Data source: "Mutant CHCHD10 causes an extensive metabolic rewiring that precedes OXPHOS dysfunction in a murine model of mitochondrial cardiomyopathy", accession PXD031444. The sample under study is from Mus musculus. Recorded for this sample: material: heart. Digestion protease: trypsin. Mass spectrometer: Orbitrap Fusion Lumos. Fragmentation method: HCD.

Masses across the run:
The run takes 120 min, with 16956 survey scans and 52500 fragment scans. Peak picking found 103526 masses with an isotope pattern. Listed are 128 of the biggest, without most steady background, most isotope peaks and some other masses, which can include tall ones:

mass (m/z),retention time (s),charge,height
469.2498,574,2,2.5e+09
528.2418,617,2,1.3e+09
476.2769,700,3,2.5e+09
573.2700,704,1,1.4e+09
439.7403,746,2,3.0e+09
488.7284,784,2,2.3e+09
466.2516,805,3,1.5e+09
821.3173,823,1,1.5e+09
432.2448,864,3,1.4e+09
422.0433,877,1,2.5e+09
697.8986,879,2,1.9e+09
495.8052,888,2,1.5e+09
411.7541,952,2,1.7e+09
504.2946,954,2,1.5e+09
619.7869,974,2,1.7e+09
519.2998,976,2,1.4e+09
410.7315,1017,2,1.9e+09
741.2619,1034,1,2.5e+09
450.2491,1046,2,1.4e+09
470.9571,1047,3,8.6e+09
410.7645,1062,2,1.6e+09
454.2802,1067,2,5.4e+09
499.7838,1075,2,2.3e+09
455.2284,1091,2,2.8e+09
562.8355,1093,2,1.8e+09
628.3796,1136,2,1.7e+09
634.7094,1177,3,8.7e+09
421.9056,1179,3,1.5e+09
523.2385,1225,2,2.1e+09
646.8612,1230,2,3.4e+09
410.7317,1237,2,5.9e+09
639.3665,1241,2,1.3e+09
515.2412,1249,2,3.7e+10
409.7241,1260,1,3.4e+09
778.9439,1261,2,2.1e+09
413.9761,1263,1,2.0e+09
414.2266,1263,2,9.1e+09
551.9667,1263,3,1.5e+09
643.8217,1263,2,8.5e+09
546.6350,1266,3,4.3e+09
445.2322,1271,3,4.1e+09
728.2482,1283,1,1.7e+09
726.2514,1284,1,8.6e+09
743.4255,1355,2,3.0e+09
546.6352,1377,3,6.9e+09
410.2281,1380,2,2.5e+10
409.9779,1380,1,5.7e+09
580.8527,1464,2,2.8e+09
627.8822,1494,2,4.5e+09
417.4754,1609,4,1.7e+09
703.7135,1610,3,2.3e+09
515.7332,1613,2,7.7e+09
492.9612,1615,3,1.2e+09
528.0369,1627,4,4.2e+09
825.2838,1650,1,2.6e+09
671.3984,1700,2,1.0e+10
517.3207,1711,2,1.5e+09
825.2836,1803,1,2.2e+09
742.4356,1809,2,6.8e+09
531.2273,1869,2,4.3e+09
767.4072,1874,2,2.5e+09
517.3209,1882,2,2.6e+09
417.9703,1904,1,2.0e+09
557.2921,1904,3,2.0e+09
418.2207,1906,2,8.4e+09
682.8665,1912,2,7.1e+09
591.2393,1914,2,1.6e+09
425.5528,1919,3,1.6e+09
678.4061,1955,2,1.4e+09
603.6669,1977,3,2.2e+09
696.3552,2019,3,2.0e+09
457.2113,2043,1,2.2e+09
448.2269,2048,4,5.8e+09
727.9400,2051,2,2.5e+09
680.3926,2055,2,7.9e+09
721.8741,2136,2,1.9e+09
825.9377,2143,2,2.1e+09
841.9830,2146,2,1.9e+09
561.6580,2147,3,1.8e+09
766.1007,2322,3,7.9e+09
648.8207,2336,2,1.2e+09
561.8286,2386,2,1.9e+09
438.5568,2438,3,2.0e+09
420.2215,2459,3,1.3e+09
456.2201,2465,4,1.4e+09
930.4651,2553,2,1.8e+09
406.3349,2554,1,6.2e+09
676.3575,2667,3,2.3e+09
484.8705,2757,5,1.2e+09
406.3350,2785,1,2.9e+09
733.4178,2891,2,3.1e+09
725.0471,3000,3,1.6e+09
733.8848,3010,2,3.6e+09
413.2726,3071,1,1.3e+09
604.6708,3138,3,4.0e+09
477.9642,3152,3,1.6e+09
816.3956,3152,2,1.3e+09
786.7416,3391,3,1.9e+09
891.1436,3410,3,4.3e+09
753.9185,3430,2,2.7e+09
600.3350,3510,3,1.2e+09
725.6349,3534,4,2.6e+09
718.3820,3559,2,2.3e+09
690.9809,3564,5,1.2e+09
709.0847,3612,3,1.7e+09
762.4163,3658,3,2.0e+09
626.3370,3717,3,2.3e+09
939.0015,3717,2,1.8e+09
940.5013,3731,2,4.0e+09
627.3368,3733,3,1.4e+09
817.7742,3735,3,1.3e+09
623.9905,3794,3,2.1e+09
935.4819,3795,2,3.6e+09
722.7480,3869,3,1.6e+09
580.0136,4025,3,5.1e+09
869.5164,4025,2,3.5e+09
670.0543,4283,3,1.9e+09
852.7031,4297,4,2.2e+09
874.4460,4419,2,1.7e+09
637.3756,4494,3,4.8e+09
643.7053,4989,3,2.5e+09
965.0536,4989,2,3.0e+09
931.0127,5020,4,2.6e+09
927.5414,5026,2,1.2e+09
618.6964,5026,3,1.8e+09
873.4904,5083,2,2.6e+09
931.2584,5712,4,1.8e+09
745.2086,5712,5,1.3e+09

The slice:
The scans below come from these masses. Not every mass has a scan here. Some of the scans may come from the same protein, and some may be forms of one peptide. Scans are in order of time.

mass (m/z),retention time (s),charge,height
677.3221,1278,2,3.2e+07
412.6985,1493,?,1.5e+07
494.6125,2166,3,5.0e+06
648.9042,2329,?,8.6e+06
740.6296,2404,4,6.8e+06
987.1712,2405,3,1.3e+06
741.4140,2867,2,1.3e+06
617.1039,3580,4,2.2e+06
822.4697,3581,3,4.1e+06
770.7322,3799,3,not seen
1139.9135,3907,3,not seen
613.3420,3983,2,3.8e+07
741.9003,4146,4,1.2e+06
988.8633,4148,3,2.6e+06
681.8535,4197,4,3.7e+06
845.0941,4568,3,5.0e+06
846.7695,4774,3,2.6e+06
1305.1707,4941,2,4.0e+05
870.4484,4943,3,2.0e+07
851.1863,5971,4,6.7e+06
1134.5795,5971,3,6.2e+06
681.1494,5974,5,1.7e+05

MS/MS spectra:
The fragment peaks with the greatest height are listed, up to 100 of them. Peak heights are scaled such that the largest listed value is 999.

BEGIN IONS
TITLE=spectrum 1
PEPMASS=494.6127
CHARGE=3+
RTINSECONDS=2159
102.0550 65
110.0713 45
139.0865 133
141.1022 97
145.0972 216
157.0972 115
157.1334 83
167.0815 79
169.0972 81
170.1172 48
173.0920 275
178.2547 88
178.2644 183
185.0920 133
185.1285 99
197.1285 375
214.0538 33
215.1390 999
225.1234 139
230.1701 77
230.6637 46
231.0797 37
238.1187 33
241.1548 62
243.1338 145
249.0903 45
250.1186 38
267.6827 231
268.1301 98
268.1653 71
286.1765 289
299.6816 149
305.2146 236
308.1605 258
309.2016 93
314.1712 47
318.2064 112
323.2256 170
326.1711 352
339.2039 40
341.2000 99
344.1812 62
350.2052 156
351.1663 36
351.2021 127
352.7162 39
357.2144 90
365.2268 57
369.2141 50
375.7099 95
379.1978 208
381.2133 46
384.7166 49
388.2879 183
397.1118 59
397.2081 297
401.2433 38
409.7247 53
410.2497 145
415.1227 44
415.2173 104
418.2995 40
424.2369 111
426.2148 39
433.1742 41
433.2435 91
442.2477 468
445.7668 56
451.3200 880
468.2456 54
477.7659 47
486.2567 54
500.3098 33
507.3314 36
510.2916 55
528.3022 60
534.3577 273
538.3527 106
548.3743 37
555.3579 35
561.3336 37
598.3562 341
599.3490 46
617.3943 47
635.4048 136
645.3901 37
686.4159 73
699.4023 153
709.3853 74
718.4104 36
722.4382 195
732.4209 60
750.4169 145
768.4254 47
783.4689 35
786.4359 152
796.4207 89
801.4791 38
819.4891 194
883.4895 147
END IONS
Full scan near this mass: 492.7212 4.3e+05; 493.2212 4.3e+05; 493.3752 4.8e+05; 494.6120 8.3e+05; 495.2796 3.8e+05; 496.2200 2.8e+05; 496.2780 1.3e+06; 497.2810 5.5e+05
Assigned peaks:
y1 +K[+304.2071]: 451.3200
y2 +M[+15.9949]: 598.3562
y2++: 299.6816
y3 +T: 699.4023
y3++: 350.2052
y4 +S: 786.4359
y5 +P: 883.4895
y5++: 442.2477
y6++ +A: 477.7659
b2 +EI: 243.1338
b3 +T: 344.1812
b4 +A: 415.2173
b5 +L: 528.3022
y2-CH4SO: 534.3577
y2-CH4SO++: 267.6827
y3-CH4SO: 635.4048
y3-CH4SO++: 318.2064
y3-H2O++: 341.2000
y4-CH4SO: 722.4382
y4-H2O: 768.4254
y4-H2O++: 384.7166
y5-CH4SO: 819.4891
y5-CH4SO++: 410.2497
y5-H2O++: 433.2435
y6-CH4SO++: 445.7668
b2-H2O: 225.1234
b3-H2O: 326.1711
b4-H2O: 397.2081
b5-H2O: 510.2916
a1: 102.0550
a2: 215.1390
a5: 500.3098
int AP-CO: 141.1022
int TA-CO: 145.0972
int PS-CO: 157.0972
int AL-CO: 157.1334
int PS-H2O: 167.0815
int AP: 169.0972
int TA: 173.0920
int PS: 185.0920
int AL: 185.1285
int TM[+15.9949]-H2O: 231.0797
int TM[+15.9949]: 249.0903
int ITA-H2O: 268.1653
int ITA: 286.1765
int TALA: 357.2144
int LAPS: 369.2141
int PSTM[+15.9949]: 433.1742
tag ion: 305.2146
Peptide call: EITALAPSTM[+15.9949]K[+304.2071] (prob. 99%)

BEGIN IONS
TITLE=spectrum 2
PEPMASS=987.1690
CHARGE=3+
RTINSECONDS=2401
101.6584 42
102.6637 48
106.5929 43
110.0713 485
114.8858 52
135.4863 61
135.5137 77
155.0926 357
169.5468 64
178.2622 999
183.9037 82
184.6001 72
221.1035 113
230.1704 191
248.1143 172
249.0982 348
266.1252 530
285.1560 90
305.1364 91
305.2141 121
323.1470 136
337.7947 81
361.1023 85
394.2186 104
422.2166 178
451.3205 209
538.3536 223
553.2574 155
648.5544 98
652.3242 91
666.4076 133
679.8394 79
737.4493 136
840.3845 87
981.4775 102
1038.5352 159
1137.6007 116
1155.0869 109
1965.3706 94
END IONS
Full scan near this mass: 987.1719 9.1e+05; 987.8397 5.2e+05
Assigned peaks:
y1 +K[+304.2071]: 451.3205
y2 +S: 538.3536
y3 +Q: 666.4076
y4 +A: 737.4493
y7 +GDE: 1038.5352
y8 +V: 1137.6007
b2 +HQ: 266.1252
b3 +G: 323.1470
b4 +V: 422.2166
b5 +M: 553.2574
b6 +V: 652.3242
b8 +GM: 840.3845
b2-H2O: 248.1143
b2-NH3: 249.0982
b3-H2O: 305.1364
a4: 394.2186
int QGV: 285.1560
immonium H: 110.0713
tag ion: 305.2141
Peptide call: HQGVMVGMGQK[+304.2071]DSYVGDEAQSK[+304.2071] (prob. 99%)

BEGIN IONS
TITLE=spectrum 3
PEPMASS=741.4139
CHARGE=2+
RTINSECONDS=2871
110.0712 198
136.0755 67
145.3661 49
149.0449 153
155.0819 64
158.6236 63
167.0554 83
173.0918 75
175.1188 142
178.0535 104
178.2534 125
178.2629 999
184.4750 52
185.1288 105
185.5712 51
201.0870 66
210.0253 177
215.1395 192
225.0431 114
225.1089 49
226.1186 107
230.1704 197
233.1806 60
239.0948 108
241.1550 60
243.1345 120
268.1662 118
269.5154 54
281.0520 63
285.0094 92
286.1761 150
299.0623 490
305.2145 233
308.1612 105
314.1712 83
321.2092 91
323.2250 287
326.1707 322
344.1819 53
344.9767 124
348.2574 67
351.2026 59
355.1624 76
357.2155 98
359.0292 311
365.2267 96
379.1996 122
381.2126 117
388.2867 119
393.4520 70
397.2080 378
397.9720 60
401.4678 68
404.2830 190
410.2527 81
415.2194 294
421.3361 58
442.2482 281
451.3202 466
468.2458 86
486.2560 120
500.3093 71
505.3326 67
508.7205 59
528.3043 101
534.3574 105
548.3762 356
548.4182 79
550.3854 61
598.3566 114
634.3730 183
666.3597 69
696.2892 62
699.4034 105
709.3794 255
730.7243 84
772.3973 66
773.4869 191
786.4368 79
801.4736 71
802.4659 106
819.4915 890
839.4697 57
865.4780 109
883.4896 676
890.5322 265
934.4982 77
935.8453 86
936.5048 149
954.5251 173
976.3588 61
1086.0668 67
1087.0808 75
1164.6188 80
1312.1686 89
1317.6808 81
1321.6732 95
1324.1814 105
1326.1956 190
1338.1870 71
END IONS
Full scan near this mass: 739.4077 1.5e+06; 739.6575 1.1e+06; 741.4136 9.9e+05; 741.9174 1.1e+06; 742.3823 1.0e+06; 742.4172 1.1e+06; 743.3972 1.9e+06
Same neutral mass as scan 1, at another charge, but 12 min later. Shared peaks include that scan's b4, b5, y1, y2, y3, y4, y5 and y5++.
Assigned peaks:
y1 +K[+304.2071]: 451.3202
y2 +M[+15.9949]: 598.3566
y3 +T: 699.4034
y4 +S: 786.4368
y5 +P: 883.4896
y5++: 442.2482
y6 +A: 954.5251
b2 +EI: 243.1345
b3 +T: 344.1819
b4 +A: 415.2194
b5 +L: 528.3043
y2-CH4SO: 534.3574
y5-CH4SO: 819.4915
y5-H2O: 865.4780
y6-CH4SO: 890.5322
b3-H2O: 326.1707
b4-H2O: 397.2080
a2: 215.1395
a5: 500.3093
int ITA-H2O: 268.1662
int ITA: 286.1761
int TALA: 357.2155
tag ion: 305.2145
Peptide call: EITALAPSTM[+15.9949]K[+304.2071] (prob. 99%)

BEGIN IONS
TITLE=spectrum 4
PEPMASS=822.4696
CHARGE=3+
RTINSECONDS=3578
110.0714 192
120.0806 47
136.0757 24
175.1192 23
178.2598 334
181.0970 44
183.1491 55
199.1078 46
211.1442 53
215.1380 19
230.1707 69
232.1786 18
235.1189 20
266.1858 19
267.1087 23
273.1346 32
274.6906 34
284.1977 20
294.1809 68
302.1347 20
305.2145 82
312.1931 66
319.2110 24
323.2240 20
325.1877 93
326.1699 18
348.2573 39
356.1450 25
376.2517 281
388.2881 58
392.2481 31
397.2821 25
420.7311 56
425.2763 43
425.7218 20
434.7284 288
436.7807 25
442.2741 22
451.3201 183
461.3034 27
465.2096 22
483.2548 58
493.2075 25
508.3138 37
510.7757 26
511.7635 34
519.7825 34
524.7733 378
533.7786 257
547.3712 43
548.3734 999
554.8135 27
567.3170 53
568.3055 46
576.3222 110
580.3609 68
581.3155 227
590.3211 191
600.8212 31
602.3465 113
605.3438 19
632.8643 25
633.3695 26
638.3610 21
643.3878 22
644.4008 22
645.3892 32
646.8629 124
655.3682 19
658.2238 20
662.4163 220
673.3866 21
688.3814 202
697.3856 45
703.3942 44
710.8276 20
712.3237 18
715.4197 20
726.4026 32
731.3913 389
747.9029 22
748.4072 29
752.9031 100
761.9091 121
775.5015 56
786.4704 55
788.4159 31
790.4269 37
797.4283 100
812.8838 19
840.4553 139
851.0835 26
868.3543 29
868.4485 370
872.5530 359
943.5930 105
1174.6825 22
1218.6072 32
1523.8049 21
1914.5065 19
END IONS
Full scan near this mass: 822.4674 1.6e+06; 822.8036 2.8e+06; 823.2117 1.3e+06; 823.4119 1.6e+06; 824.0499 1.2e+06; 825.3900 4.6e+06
Assigned peaks:
y1 +K[+304.2071]: 451.3201
y2 +P: 548.3734
y2++: 274.6906
y3 +N: 662.4163
y4 +L: 775.5015
y5 +P: 872.5530
y5++: 436.7807
y6 +A: 943.5930
b1 +[+304.2071]-A: 376.2517
b3 +PE: 602.3465
b4 +E: 731.3913
b5 +H: 868.4485
b5++: 434.7284
b6++ +P: 483.2548
b7++ +T: 533.7786
b8++ +L: 590.3211
b9++ +L: 646.8629
b10++ +T: 697.3856
b11++ +E: 761.9091
b12++ +A: 797.4283
y3-NH3: 645.3892
b5-H2O++: 425.7218
b7-H2O++: 524.7733
b8-H2O++: 581.3155
b10-H2O++: 688.3814
b11-H2O++: 752.9031
b12-H2O++: 788.4159
a1: 348.2573
a4: 703.3942
a5: 840.4553
int PT-H2O: 181.0970
int PL-CO: 183.1491
int PT: 199.1078
int PL: 211.1442
int TL: 215.1380
int HP: 235.1189
int EH: 267.1087
int PTL-H2O: 294.1809
int TEA: 302.1347
int PTL: 312.1931
int PLN: 325.1877
int PEE: 356.1450
int PTLL: 425.2763
int EHPT: 465.2096
int PEEH: 493.2075
int PTLLTE: 655.3682
immonium H: 110.0714
tag ion: 305.2145
Peptide call: [+304.2071]-APEEHPTLLTEAPLNPK[+304.2071] (prob. 99%)

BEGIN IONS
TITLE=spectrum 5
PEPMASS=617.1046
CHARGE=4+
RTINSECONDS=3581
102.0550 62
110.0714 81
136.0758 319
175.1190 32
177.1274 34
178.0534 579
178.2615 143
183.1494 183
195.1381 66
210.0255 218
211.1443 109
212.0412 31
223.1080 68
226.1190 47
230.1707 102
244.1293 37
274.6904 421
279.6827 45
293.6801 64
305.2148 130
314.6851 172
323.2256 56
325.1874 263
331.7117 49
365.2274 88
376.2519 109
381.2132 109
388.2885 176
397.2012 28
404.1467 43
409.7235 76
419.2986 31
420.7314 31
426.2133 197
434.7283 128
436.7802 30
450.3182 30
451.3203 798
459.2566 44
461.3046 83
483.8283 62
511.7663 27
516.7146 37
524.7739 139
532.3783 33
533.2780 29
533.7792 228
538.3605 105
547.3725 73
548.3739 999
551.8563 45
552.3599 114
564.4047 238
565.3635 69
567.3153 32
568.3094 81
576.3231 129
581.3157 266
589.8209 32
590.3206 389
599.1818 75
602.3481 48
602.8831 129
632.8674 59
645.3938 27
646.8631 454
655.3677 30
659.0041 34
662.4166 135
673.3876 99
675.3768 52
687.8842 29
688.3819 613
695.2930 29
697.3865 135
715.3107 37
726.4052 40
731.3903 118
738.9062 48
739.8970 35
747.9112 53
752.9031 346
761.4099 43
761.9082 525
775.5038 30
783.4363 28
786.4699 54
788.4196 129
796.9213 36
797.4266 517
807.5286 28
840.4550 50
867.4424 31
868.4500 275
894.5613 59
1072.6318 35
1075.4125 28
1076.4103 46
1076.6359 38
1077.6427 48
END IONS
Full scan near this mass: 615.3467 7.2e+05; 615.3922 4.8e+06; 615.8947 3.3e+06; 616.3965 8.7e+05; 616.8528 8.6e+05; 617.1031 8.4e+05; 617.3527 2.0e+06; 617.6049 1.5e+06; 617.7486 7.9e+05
Same neutral mass as scan 4, at another charge and at about the same time. Recurring here: that scan's b11++, b12++, y1, y2, y2++, y3, y4 and y5++.
Assigned peaks:
y1 +K[+304.2071]: 451.3203
y2 +P: 548.3739
y2++: 274.6904
y3 +N: 662.4166
y3++: 331.7117
y4 +L: 775.5038
y5++ +P: 436.7802
y7 +EA: 1072.6318
b1 +[+304.2071]-A: 376.2519
b3 +PE: 602.3481
b4 +E: 731.3903
b5 +H: 868.4500
b5++: 434.7283
b7++ +PT: 533.7792
b8++ +L: 590.3206
b9++ +L: 646.8631
b10++ +T: 697.3865
b11++ +E: 761.9082
b12++ +A: 797.4266
y3-NH3: 645.3938
b7-H2O++: 524.7739
b8-H2O++: 581.3157
b10-H2O++: 688.3819
b11-H2O++: 752.9031
b12-H2O++: 788.4196
a5: 840.4550
int PL-CO: 183.1494
int PL: 211.1443
int PLN: 325.1874
int PTLLTE: 655.3677
immonium E: 102.0550
immonium H: 110.0714
tag ion: 305.2148
Peptide call: [+304.2071]-APEEHPTLLTEAPLNPK[+304.2071] (prob. 99%)

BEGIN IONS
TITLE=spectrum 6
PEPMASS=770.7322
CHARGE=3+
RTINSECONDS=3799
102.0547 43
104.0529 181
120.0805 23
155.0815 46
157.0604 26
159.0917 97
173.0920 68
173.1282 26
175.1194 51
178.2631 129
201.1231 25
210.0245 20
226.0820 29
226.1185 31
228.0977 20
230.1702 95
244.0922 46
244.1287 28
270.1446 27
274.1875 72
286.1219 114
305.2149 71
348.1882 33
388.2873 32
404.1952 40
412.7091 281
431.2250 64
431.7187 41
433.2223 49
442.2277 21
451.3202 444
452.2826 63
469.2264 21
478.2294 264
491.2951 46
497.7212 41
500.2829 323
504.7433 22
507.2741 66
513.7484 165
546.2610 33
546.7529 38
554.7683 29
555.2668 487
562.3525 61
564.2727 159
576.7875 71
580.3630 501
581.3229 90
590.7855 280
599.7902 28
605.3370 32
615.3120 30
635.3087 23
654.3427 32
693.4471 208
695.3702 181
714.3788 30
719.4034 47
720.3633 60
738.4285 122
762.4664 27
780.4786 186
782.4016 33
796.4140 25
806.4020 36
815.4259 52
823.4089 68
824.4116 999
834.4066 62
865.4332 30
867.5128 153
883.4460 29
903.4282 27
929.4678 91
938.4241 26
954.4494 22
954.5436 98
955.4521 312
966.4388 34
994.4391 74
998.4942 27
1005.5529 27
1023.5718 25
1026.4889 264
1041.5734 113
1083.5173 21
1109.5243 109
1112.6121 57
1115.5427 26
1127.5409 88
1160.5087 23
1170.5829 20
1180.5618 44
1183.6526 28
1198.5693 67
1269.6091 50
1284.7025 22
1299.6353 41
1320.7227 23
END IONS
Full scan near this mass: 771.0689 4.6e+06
Assigned peaks:
y1 +K[+304.2071]: 451.3202
y2 +E: 580.3630
y3 +L: 693.4471
y4 +S: 780.4786
y5 +S: 867.5128
y6 +S: 954.5436
y7 +S: 1041.5734
y8 +A: 1112.6121
y9 +A: 1183.6526
y10 +T: 1284.7025
y14++: 865.4332
b1 +[+304.2071]-F: 452.2826
b2 +E: 581.3229
b3 +N: 695.3702
b4 +E: 824.4116
b5 +M: 955.4521
b6 +A: 1026.4889
b7 +T: 1127.5409
b8 +A: 1198.5693
b9 +A: 1269.6091
y2-H2O: 562.3525
y4-H2O: 762.4664
y7-H2O: 1023.5718
b4-H2O: 806.4020
b5-NH3: 938.4241
b7-H2O: 1109.5243
b8-H2O: 1180.5618
a4: 796.4140
a6: 998.4942
a8: 1170.5829
int AT-H2O: 155.0815
int AT: 173.0920
int SL-CO: 173.1282
int SL: 201.1231
int EN-H2O: 226.0820
int ATA-H2O: 226.1185
int EN: 244.0922
int ATA: 244.1287
immonium E: 102.0547
immonium M: 104.0529
immonium F: 120.0805
tag ion: 305.2149
Peptide call: [+304.2071]-FENEMATAASSSSLEK[+304.2071] (prob. 99%)

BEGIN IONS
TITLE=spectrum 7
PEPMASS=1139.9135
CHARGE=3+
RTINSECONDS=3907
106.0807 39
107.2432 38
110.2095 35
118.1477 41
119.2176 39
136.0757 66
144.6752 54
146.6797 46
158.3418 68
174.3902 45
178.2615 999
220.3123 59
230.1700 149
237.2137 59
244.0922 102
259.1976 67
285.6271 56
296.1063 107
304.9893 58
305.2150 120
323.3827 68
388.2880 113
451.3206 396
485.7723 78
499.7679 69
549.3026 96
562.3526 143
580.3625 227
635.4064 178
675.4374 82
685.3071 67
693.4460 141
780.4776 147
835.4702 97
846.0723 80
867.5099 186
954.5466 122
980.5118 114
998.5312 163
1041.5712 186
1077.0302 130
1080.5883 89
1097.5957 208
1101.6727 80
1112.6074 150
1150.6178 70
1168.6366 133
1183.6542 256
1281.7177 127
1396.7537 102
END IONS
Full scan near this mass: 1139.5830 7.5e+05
Against scan 6, this peptide measures about 1107.54 Da heavier. The peaks in common include scan 6's y2, y3, y4, y5, y6, y7, y8 and y9.
Assigned peaks:
y1 +K[+304.2071]: 451.3206
y2 +E: 580.3625
y3 +L: 693.4460
y4 +S: 780.4776
y5 +S: 867.5099
y6 +S: 954.5466
y7 +S: 1041.5712
y8 +A: 1112.6074
y9 +A: 1183.6542
b2 +EK[+304.2071]: 562.3526
b3 +L: 675.4374
b4 +C[+57.0215]: 835.4702
b5 +Y: 998.5312
b5++: 499.7679
b6 +V: 1097.5957
b6++: 549.3026
b7 +A: 1168.6366
b8 +L: 1281.7177
b9 +D: 1396.7537
b5-H2O: 980.5118
b7-H2O: 1150.6178
int EN: 244.0922
immonium Y: 136.0757
tag ion: 305.2150
Peptide call: EK[+304.2071]LC[+57.0215]YVALDFENEM[+15.9949]ATAASSSSLEK[+304.2071] (prob. 99%)

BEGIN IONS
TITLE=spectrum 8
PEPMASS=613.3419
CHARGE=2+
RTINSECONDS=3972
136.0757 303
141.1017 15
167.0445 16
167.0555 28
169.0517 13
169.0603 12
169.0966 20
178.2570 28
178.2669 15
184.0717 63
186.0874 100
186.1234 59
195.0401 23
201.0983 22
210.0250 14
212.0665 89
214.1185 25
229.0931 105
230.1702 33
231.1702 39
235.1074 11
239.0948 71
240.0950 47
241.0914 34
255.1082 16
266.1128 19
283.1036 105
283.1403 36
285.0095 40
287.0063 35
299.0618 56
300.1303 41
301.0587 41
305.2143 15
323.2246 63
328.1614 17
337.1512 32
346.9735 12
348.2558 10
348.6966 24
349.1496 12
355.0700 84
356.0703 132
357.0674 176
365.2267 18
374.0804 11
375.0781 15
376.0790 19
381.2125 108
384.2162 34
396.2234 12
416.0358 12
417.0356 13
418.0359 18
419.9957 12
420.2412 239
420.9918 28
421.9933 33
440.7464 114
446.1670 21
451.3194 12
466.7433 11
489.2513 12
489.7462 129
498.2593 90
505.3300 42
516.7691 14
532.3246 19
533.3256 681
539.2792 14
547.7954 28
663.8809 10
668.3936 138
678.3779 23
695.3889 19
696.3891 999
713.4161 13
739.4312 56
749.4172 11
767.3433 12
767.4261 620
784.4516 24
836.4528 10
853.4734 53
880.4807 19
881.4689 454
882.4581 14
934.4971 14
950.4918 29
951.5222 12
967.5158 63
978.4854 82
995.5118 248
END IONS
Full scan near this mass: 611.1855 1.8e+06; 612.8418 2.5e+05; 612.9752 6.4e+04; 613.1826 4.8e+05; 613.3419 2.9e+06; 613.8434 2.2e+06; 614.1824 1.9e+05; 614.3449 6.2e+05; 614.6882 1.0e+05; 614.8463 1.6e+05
Assigned peaks:
y2 +VL: 231.1702
b1 +[+304.2071]-D: 420.2412
b2 +L: 533.3256
b3 +Y: 696.3891
b4 +A: 767.4261
b5 +N: 881.4689
b6 +N: 995.5118
b3-H2O: 678.3779
b4-H2O: 749.4172
b6-NH3: 978.4854
a2: 505.3300
a3: 668.3936
a4: 739.4312
a5: 853.4734
a6: 967.5158
int AN: 186.0874
int NV-CO: 186.1234
int NN-CO: 201.0983
int NV: 214.1185
int NN: 229.0931
int YA: 235.1074
int ANN: 300.1303
int NNV: 328.1614
int YAN: 349.1496
immonium Y: 136.0757
tag ion: 305.2143
Peptide call: [+304.2071]-DLYANNVL (prob. 98%)

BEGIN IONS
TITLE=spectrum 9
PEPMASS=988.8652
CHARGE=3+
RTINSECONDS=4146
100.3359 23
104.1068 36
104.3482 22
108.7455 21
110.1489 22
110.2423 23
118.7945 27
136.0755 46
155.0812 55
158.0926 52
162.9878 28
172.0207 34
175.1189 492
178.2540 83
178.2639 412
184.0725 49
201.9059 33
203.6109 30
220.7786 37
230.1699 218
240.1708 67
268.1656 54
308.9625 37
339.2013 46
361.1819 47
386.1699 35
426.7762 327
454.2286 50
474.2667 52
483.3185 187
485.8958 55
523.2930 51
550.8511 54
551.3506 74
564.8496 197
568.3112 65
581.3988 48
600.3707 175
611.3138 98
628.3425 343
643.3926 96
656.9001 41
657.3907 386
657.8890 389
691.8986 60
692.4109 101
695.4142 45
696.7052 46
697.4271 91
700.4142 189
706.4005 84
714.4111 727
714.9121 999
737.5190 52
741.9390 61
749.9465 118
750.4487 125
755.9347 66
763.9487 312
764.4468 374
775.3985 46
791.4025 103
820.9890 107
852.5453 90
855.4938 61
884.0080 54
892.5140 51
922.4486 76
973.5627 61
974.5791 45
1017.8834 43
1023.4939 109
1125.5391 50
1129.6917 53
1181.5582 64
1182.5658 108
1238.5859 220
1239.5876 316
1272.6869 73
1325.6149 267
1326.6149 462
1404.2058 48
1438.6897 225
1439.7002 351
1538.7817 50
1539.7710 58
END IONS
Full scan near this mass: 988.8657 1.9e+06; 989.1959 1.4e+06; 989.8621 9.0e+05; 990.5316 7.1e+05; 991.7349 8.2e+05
Assigned peaks:
y1 +R: 175.1189
y3 +AD: 361.1819
y4 +I: 474.2667
y6 +PG: 628.3425
y7 +Y: 791.4025
y8 +M: 922.4486
y9 +T: 1023.4939
y11 +GT: 1181.5582
y12 +G: 1238.5859
y13 +S: 1325.6149
y14 +L: 1438.6897
b1 +[+304.2071]-K[+304.2071]: 737.5190
b2 +D: 852.5453
b2++: 426.7762
b3++ +L: 483.3185
b4++ +Y: 564.8496
b5++ +A: 600.3707
b6++ +N: 657.3907
b7++ +N: 714.4111
b8++ +V: 763.9487
b11++ +LSG: 892.5140
y1-NH3: 158.0926
y6-NH3: 611.3138
b10-NH3++: 855.4938
b11-NH3++: 884.0080
int PG: 155.0812
int PGI: 268.1656
int PGIA: 339.2013
int PGIAD: 454.2286
immonium Y: 136.0755
b6++ M+1: 657.8890
b7++ M+1: 714.9121
b8++ M+1: 764.4468
y12 M+1: 1239.5876
y14 M+1: 1439.7002
Peptide call: [+304.2071]-K[+304.2071]DLYANNVLSGGTTMYPGIADR (prob. 99%)

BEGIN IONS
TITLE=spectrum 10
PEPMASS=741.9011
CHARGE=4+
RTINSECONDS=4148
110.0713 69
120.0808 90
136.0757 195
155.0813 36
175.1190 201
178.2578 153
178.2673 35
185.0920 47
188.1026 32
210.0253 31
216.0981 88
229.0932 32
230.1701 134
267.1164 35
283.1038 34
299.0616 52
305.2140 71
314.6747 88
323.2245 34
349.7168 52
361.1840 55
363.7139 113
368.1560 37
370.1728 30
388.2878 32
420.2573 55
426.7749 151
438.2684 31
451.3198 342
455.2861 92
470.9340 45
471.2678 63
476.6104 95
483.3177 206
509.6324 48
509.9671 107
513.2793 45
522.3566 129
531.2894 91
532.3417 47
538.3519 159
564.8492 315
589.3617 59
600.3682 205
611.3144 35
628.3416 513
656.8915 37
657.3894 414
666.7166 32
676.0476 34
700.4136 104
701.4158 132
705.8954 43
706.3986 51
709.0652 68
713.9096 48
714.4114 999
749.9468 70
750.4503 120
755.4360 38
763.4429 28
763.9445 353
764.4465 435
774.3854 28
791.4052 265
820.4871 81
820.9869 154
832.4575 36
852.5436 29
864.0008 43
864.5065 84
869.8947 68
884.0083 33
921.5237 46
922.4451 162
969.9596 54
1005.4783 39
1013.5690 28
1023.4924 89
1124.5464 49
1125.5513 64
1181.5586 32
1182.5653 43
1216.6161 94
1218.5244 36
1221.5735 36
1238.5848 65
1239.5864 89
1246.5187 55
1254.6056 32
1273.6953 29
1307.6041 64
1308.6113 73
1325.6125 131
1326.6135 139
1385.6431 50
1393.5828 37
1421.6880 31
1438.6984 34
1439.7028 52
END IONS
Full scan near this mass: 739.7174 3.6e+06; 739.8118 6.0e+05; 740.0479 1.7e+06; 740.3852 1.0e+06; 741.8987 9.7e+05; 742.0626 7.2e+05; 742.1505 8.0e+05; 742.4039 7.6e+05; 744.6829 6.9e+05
The same neutral mass as scan 9, at another charge and at about the same time. Recurring here: that scan's y6, y7, y8, y9, y11, y12, y13 and y14.
Assigned peaks:
y1 +R: 175.1190
y3 +AD: 361.1840
y5 +GI: 531.2894
y6 +P: 628.3416
y6++: 314.6747
y7 +Y: 791.4052
y8 +M: 922.4451
y9 +T: 1023.4924
y10 +T: 1124.5464
y11 +G: 1181.5586
y12 +G: 1238.5848
y13 +S: 1325.6125
y14 +L: 1438.6984
b2 +[+304.2071]-K[+304.2071]D: 852.5436
b2++: 426.7749
b3++ +L: 483.3177
b4++ +Y: 564.8492
b5++ +A: 600.3682
b6++ +N: 657.3894
b7++ +N: 714.4114
b8++ +V: 763.9445
b9++ +L: 820.4871
b10++ +S: 864.0008
y5-H2O: 513.2793
y6-NH3: 611.3144
y7-NH3: 774.3854
y9-H2O: 1005.4783
y13-H2O: 1307.6041
b7-NH3++: 705.8954
b8-NH3++: 755.4360
b11-NH3++: 884.0083
int PG: 155.0813
int GGT: 216.0981
int NN: 229.0932
immonium Y: 136.0757
tag ion: 305.2140
b7-NH3++ M+1: 706.3986
b8++ M+1: 764.4465
b9++ M+1: 820.9869
b10++ M+1: 864.5065
y10 M+1: 1125.5513
y11 M+1: 1182.5653
y12 M+1: 1239.5864
y13-H2O M+1: 1308.6113
y13 M+1: 1326.6135
y14 M+1: 1439.7028
Peptide call: [+304.2071]-K[+304.2071]DLYANNVLSGGTTMYPGIADR (prob. 99%)

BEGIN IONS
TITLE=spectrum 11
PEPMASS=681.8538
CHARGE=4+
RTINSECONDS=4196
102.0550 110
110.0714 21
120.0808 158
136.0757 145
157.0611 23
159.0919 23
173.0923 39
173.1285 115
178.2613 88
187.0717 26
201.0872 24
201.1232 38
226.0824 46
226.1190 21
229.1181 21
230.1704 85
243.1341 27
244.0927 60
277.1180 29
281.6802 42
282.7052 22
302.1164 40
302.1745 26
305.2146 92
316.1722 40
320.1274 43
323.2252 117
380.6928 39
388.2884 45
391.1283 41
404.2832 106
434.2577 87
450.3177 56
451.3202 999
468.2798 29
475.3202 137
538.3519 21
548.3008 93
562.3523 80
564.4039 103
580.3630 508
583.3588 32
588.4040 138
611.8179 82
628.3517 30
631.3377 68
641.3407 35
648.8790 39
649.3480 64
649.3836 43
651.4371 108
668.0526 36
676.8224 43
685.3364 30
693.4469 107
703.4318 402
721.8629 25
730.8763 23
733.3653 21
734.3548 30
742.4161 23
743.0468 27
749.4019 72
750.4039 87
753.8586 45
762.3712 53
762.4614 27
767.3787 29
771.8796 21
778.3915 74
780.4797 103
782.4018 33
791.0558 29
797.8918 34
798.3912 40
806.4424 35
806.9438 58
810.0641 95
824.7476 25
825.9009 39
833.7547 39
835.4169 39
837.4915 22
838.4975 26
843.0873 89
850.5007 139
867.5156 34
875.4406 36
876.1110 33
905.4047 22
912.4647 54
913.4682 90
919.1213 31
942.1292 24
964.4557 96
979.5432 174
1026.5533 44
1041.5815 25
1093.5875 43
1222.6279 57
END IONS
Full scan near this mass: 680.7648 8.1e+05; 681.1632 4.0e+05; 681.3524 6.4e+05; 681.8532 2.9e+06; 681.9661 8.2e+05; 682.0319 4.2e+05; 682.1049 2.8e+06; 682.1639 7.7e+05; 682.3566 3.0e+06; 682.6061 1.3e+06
Compared with scan 7, this peptide measures about 693.33 Da lighter. The peaks in common include that scan's y1, y2, y3, y4, y5 and y7. Shifted by that mass: scan 7's b9 to 703.4318 (b4 here).
Assigned peaks:
y1 +K[+304.2071]: 451.3202
y2 +E: 580.3630
y3 +L: 693.4469
y4 +S: 780.4797
y5 +S: 867.5156
y5++: 434.2577
y7 +SS: 1041.5815
b1 +[+304.2071]-V: 404.2832
b2 +A: 475.3202
b3 +L: 588.4040
b4 +D: 703.4318
b5 +F: 850.5007
b6 +E: 979.5432
b7 +N: 1093.5875
b8 +E: 1222.6279
y2-H2O: 562.3523
y2-H2O++: 281.6802
y4-H2O: 762.4614
y8-NH3++: 548.3008
int AT: 173.0923
int SL-CO: 173.1285
int SL: 201.1232
int EN-H2O: 226.0824
int LD: 229.1181
int LE: 243.1341
int EN: 244.0927
int FE: 277.1180
int M[+15.9949]AT-H2O: 302.1164
int M[+15.9949]AT: 320.1274
int NEM[+15.9949]: 391.1283
immonium E: 102.0550
immonium F: 120.0808
tag ion: 305.2146
Peptide call: [+304.2071]-VALDFENEM[+15.9949]ATAASSSSLEK[+304.2071] (prob. 99%)

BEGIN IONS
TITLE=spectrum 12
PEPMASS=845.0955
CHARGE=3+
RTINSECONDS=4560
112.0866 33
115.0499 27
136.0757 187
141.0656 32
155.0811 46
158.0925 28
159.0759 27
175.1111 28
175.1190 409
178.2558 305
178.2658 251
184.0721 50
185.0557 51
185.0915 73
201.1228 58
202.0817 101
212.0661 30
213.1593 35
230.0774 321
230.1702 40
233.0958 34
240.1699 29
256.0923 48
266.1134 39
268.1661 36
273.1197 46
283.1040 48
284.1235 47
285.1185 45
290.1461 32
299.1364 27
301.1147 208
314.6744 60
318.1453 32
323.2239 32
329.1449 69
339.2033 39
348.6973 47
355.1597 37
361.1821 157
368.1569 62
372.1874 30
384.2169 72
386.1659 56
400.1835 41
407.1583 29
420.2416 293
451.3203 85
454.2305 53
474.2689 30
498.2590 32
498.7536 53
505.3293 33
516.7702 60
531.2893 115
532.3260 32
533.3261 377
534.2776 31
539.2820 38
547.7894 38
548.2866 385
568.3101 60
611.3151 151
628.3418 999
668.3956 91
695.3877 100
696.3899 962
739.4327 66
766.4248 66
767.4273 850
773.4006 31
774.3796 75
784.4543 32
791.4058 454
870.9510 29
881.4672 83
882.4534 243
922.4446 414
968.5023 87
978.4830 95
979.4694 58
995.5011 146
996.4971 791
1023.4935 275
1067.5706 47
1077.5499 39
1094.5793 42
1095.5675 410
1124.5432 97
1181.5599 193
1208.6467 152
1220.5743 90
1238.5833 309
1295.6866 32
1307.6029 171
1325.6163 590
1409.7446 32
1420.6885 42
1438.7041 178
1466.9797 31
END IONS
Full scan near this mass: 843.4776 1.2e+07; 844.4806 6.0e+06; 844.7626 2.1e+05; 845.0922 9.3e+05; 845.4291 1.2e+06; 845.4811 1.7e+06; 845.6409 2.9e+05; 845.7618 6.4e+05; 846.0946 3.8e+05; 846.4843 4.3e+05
Compared with scan 9, the neutral mass is about 431.31 Da lighter. Recurring here: scan 9's y6, y7, y8, y9, y11, y12, y13 and y14.
Assigned peaks:
y1 +R: 175.1190
y2 +D: 290.1461
y3 +A: 361.1821
y4 +I: 474.2689
y5 +G: 531.2893
y6 +P: 628.3418
y6++: 314.6744
y7 +Y: 791.4058
y8 +M: 922.4446
y9 +T: 1023.4935
y10 +T: 1124.5432
y11 +G: 1181.5599
y12 +G: 1238.5833
y13 +S: 1325.6163
y14 +L: 1438.7041
b1 +[+304.2071]-D: 420.2416
b2 +L: 533.3261
b3 +Y: 696.3899
b4 +A: 767.4273
b5 +N[+0.9840]: 882.4534
b6 +N: 996.4971
b7 +V: 1095.5675
b8 +L: 1208.6467
b9 +S: 1295.6866
y1-NH3: 158.0925
y2-NH3: 273.1197
y6-NH3: 611.3151
y7-H2O: 773.4006
y7-NH3: 774.3796
y12-H2O: 1220.5743
y13-H2O: 1307.6029
y14-H2O: 1420.6885
b6-H2O: 978.4830
b6-NH3: 979.4694
b7-H2O: 1077.5499
a2: 505.3293
a3: 668.3956
a4: 739.4327
a6: 968.5023
a7: 1067.5706
int GG: 115.0499
int GT-H2O: 141.0656
int PG: 155.0811
int GT: 159.0759
int SGG-H2O: 184.0721
int LS: 201.1228
int SGG: 202.0817
int VL: 213.1593
int N[+0.9840]N: 230.0774
int TM: 233.0958
int PGI: 268.1661
int AN[+0.9840]N: 301.1147
int YPG: 318.1453
int N[+0.9840]NV: 329.1449
int PGIA: 339.2033
int AN[+0.9840]NV: 400.1835
int PGIAD: 454.2305
immonium R-NH3: 112.0866
immonium Y: 136.0757
Peptide call: [+304.2071]-DLYAN[+0.9840]NVLSGGTTMYPGIADR (prob. 80%); alternatively [+304.2071]-DLYANN[+0.9840]VLSGGTTMYPGIADR (prob. 20%)
The peaks do not settle the modification site.

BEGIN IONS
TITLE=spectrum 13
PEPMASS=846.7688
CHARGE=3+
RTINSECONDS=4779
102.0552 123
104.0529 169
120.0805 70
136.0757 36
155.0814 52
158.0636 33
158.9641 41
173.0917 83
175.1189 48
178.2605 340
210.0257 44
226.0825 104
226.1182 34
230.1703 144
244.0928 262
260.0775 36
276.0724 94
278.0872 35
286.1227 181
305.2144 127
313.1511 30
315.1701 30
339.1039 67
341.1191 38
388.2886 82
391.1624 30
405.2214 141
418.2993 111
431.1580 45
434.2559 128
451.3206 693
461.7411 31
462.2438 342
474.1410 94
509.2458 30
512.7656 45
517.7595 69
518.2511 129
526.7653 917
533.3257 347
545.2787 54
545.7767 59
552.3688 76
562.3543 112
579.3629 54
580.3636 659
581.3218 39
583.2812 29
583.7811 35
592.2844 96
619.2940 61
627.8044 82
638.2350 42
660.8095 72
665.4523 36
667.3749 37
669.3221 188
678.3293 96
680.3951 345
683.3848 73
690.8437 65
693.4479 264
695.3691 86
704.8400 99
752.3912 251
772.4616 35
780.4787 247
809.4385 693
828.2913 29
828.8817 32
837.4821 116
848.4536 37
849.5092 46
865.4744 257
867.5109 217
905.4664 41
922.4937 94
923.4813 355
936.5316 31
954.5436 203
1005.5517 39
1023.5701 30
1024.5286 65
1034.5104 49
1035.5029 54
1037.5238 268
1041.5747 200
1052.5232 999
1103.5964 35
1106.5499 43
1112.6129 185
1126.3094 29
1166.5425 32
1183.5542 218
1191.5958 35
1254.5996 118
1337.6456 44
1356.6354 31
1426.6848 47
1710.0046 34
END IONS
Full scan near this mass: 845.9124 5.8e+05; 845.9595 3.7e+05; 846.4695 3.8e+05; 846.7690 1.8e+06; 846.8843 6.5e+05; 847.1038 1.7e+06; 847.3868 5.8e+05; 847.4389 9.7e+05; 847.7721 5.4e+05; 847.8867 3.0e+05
Relative to scan 6, the neutral mass is about 228.11 Da heavier. Shared peaks include that scan's y1, y2, y3, y4, y5, y6, y7 and y8. Shifted by that mass: that scan's b1 to 680.3951 (b3 here), b2 to 809.4385 (b4 here), b3 to 923.4813 (b5 here), b4 to 1052.5232 (b6 here), b5 to 1183.5542 (b7 here).
Assigned peaks:
y1 +K[+304.2071]: 451.3206
y2 +E: 580.3636
y3 +L: 693.4479
y4 +S: 780.4787
y5 +S: 867.5109
y5++: 434.2559
y6 +S: 954.5436
y7 +S: 1041.5747
y8 +A: 1112.6129
b1 +[+304.2071]-L: 418.2993
b2 +D: 533.3257
b3 +F: 680.3951
b4 +E: 809.4385
b5 +N: 923.4813
b6 +E: 1052.5232
b7 +M: 1183.5542
b8 +A: 1254.5996
b10 +TA: 1426.6848
y2-H2O: 562.3543
y5-H2O: 849.5092
y6-H2O: 936.5316
y7-H2O: 1023.5701
b5-H2O: 905.4664
b6-H2O: 1034.5104
b6-NH3: 1035.5029
b7-NH3: 1166.5425
b9-H2O: 1337.6456
a6: 1024.5286
int AT-H2O: 155.0814
int AT: 173.0917
int EN-H2O: 226.0825
int EN: 244.0928
int FEN: 391.1624
immonium E: 102.0552
immonium M: 104.0529
immonium F: 120.0805
tag ion: 305.2144
Peptide call: [+304.2071]-LDFENEMATAASSSSLEK[+304.2071] (prob. 99%)

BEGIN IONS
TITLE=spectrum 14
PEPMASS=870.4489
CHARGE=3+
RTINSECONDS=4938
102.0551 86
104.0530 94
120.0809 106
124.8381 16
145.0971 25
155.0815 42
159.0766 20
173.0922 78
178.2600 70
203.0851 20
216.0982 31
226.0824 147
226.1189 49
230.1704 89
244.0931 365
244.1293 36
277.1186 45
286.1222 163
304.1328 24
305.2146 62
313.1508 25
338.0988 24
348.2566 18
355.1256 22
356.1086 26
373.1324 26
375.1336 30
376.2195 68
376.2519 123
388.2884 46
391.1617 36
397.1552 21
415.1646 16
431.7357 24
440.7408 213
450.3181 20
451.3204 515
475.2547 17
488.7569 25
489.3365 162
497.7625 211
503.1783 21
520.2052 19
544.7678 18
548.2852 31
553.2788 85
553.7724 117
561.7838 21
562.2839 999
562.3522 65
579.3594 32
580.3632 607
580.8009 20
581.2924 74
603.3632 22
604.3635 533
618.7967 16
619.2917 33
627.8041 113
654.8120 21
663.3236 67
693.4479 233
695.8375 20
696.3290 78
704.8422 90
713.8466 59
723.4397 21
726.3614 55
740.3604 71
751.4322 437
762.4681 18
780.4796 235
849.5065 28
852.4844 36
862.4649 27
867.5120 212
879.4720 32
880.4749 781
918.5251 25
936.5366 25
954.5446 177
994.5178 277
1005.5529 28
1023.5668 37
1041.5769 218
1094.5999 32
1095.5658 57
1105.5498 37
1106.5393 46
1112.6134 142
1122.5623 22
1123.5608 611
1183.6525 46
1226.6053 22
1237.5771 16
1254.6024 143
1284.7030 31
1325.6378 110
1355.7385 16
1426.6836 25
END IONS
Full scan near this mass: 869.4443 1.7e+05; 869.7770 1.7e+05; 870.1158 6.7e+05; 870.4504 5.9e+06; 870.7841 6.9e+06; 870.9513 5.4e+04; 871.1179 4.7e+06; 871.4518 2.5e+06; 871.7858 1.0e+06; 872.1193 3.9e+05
Against scan 13, the neutral mass is about 71.04 Da heavier. The peaks in common include that scan's y1, y2, y3, y4, y5, y6, y7 and y8. Shifted by that mass: that scan's b1 to 489.3365 (b2 here), b2 to 604.3635 (b3 here), b3 to 751.4322 (b4 here), b4 to 880.4749 (b5 here), b5 to 994.5178 (b6 here).
Assigned peaks:
y1 +K[+304.2071]: 451.3204
y2 +E: 580.3632
y3 +L: 693.4479
y4 +S: 780.4796
y5 +S: 867.5120
y6 +S: 954.5446
y7 +S: 1041.5769
y8 +A: 1112.6134
y9 +A: 1183.6525
y10 +T: 1284.7030
y11 +A: 1355.7385
b1 +[+304.2071]-A: 376.2519
b2 +L: 489.3365
b3 +D: 604.3635
b4 +F: 751.4322
b5 +E: 880.4749
b6 +N: 994.5178
b7 +E: 1123.5608
b8 +M: 1254.6024
b9 +A: 1325.6378
b10 +T: 1426.6836
y2-H2O: 562.3522
y4-H2O: 762.4681
y5-H2O: 849.5065
y6-H2O: 936.5366
y7-H2O: 1023.5668
y8-H2O: 1094.5999
b5-H2O: 862.4649
b7-H2O: 1105.5498
b7-NH3: 1106.5393
b8-NH3: 1237.5771
a1: 348.2566
a4: 723.4397
a5: 852.4844
a7: 1095.5658
a8: 1226.6053
int AT-CO: 145.0971
int AT-H2O: 155.0815
int AS: 159.0766
int AT: 173.0922
int MA: 203.0851
int EN-CO: 216.0982
int EN-H2O: 226.0824
int ATA-H2O: 226.1189
int EN: 244.0931
int ATA: 244.1293
int FE: 277.1186
int MAT-H2O: 286.1222
int MAT: 304.1328
int NEM: 375.1336
int FEN: 391.1617
int FENE: 520.2052
immonium E: 102.0551
immonium M: 104.0530
immonium F: 120.0809
tag ion: 305.2146
Peptide call: [+304.2071]-ALDFENEMATAASSSSLEK[+304.2071] (prob. 99%)

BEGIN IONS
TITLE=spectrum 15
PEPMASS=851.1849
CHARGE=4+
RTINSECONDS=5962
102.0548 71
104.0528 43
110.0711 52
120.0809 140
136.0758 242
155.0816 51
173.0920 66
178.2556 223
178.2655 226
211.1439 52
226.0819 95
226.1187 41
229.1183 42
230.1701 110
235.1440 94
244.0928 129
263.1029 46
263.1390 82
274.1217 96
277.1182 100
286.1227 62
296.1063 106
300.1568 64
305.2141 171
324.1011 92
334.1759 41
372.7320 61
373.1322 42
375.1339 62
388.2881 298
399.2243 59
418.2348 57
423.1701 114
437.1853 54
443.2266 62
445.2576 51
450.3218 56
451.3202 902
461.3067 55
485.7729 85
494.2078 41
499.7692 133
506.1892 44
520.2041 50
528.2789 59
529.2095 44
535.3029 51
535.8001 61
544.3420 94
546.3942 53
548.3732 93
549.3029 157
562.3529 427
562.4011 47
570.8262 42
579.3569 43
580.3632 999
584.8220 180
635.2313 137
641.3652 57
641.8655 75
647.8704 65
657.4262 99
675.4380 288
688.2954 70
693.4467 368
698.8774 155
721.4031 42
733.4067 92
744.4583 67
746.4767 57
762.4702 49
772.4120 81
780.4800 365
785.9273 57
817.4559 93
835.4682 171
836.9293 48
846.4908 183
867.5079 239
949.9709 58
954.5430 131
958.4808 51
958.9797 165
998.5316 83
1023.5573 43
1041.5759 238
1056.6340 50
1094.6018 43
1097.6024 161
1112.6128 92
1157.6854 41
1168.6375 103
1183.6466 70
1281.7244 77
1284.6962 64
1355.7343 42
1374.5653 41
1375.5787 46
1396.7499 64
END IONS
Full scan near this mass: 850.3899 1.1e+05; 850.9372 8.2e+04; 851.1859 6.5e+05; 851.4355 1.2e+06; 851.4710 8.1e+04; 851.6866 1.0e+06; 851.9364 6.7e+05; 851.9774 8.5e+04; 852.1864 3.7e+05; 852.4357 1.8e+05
Against scan 7, this peptide measures about 16.01 Da lighter. Shared peaks include scan 7's y2, y3, y4, y5, y6, y7, y8 and y9.
Assigned peaks:
y1 +K[+304.2071]: 451.3202
y2 +E: 580.3632
y3 +L: 693.4467
y4 +S: 780.4800
y5 +S: 867.5079
y6 +S: 954.5430
y7 +S: 1041.5759
y8 +A: 1112.6128
y9 +A: 1183.6466
y10 +T: 1284.6962
y11 +A: 1355.7343
b2 +EK[+304.2071]: 562.3529
b3 +L: 675.4380
b4 +C[+57.0215]: 835.4682
b4++: 418.2348
b5 +Y: 998.5316
b5++: 499.7692
b6 +V: 1097.6024
b6++: 549.3029
b7 +A: 1168.6375
b7++: 584.8220
b8 +L: 1281.7244
b8++: 641.3652
b9 +D: 1396.7499
b9++: 698.8774
b10++ +F: 772.4120
b11++ +E: 836.9293
b13++ +NE: 958.4808
y4-H2O: 762.4702
y7-H2O: 1023.5573
y8-H2O: 1094.6018
b2-H2O: 544.3420
b3-H2O: 657.4262
b4-H2O: 817.4559
b13-NH3++: 949.9709
a1: 102.0548
int AT-H2O: 155.0816
int AT: 173.0920
int EN-H2O: 226.0819
int LD: 229.1183
int YV-CO: 235.1440
int EN: 244.0928
int DF: 263.1029
int YV: 263.1390
int LC[+57.0215]: 274.1217
int FE: 277.1182
int C[+57.0215]Y-CO: 296.1063
int ALD: 300.1568
int C[+57.0215]Y: 324.1011
int YVA: 334.1759
int NEM: 375.1339
int VALD: 399.2243
int C[+57.0215]YV: 423.1701
int LC[+57.0215]Y: 437.1853
int C[+57.0215]YVA: 494.2078
int DFEN: 506.1892
int FENE: 520.2041
int K[+304.2071]L: 546.3942
immonium M: 104.0528
immonium F: 120.0809
immonium Y: 136.0758
tag ion: 305.2141
b8++ M+1: 641.8655
Peptide call: EK[+304.2071]LC[+57.0215]YVALDFENEMATAASSSSLEK[+304.2071] (prob. 75%); alternatively K[+304.2071]ELC[+57.0215]YVALDFENEMATAASSSSLEK[+304.2071] (prob. 25%)
Two adjacent residues could be the other way round.

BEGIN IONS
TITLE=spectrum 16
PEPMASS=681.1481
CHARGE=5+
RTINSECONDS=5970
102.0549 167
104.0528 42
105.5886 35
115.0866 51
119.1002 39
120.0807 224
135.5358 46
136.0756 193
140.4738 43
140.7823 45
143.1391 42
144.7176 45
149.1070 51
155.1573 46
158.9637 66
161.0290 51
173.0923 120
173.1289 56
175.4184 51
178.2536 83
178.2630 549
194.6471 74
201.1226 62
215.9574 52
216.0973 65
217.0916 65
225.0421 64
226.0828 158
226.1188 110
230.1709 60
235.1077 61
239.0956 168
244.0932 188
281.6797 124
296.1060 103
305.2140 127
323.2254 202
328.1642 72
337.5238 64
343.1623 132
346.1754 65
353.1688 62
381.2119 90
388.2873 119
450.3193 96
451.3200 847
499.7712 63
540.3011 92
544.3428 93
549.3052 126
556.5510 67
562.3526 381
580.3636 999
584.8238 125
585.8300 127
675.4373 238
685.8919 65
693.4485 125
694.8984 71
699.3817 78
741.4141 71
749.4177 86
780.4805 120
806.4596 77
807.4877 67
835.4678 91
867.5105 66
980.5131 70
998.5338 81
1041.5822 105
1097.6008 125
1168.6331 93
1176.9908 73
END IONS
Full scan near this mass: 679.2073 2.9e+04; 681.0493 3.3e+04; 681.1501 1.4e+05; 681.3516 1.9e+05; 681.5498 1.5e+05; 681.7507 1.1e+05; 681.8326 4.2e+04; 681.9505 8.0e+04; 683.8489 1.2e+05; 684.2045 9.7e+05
Against scan 7, this peptide measures about 16.01 Da lighter. The peaks in common include scan 7's b6++, b7, y1, y2, y3, y4, y5 and y7.
Assigned peaks:
y1 +K[+304.2071]: 451.3200
y2 +E: 580.3636
y3 +L: 693.4485
y4 +S: 780.4805
y5 +S: 867.5105
y7 +SS: 1041.5822
b2 +EK[+304.2071]: 562.3526
b2++: 281.6797
b3 +L: 675.4373
b4 +C[+57.0215]: 835.4678
b5 +Y: 998.5338
b5++: 499.7712
b6 +V: 1097.6008
b6++: 549.3052
b7 +A: 1168.6331
b7++: 584.8238
b2-H2O: 544.3428
b5-H2O: 980.5131
b6-H2O++: 540.3011
a1: 102.0549
int AT: 173.0923
int SL-CO: 173.1289
int SL: 201.1226
int EN-CO: 216.0973
int EN-H2O: 226.0828
int EN: 244.0932
immonium M: 104.0528
immonium F: 120.0807
immonium Y: 136.0756
tag ion: 305.2140
Peptide call: EK[+304.2071]LC[+57.0215]YVALDFENEMATAASSSSLEK[+304.2071] (prob. 99%)

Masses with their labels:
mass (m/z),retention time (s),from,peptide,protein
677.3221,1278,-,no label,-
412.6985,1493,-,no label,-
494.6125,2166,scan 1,EITALAPSTM[+15.9949]K[+304.2071],Acta2 (or a close relative)
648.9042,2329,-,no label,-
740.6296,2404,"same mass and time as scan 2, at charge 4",HQGVMVGMGQK[+304.2071]DSYVGDEAQSK[+304.2071],Acta2 (or a close relative)
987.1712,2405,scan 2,HQGVMVGMGQK[+304.2071]DSYVGDEAQSK[+304.2071],Acta2 (or a close relative)
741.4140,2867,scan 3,EITALAPSTM[+15.9949]K[+304.2071],Acta2 (or a close relative)
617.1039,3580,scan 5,[+304.2071]-APEEHPTLLTEAPLNPK[+304.2071],Acta2 (or a close relative)
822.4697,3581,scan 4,[+304.2071]-APEEHPTLLTEAPLNPK[+304.2071],Acta2 (or a close relative)
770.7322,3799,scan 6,[+304.2071]-FENEMATAASSSSLEK[+304.2071],Acta2 (or a close relative)
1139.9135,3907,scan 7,EK[+304.2071]LC[+57.0215]YVALDFENEM[+15.9949]ATAASSSSLEK[+304.2071],Acta2 (or a close relative)
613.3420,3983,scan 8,[+304.2071]-DLYANNVL,Acta2 (or a close relative)
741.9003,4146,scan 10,[+304.2071]-K[+304.2071]DLYANNVLSGGTTMYPGIADR,Acta2 (or a close relative)
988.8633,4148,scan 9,[+304.2071]-K[+304.2071]DLYANNVLSGGTTMYPGIADR,Acta2 (or a close relative)
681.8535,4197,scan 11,[+304.2071]-VALDFENEM[+15.9949]ATAASSSSLEK[+304.2071],Acta2 (or a close relative)
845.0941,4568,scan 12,[+304.2071]-DLYAN[+0.9840]NVLSGGTTMYPGIADR (site uncertain),Acta2 (or a close relative)
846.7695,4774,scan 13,[+304.2071]-LDFENEMATAASSSSLEK[+304.2071],Acta2 (or a close relative)
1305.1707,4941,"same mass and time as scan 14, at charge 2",[+304.2071]-ALDFENEMATAASSSSLEK[+304.2071],Acta2 (or a close relative)
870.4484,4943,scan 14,[+304.2071]-ALDFENEMATAASSSSLEK[+304.2071],Acta2 (or a close relative)
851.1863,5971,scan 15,EK[+304.2071]LC[+57.0215]YVALDFENEMATAASSSSLEK[+304.2071] (uncertain),"Acta2 (or a close relative), if the peptide is right"
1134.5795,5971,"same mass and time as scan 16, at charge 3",EK[+304.2071]LC[+57.0215]YVALDFENEMATAASSSSLEK[+304.2071],Acta2 (or a close relative)
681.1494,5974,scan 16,EK[+304.2071]LC[+57.0215]YVALDFENEMATAASSSSLEK[+304.2071],Acta2 (or a close relative)

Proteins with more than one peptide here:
- Scans 1, 2, 3, 4, 5, 6, 7, 8, 9, 10, 11, 12, 13, 14 and 16: 11 peptides of Actin, aortic smooth muscle (Acta2, P62737). These scans cover residues 42-63, 99-115, 216-240, 293-314 and 318-328 of its 377 residues. Each could also come from a close relative. Scan 15 may belong here too.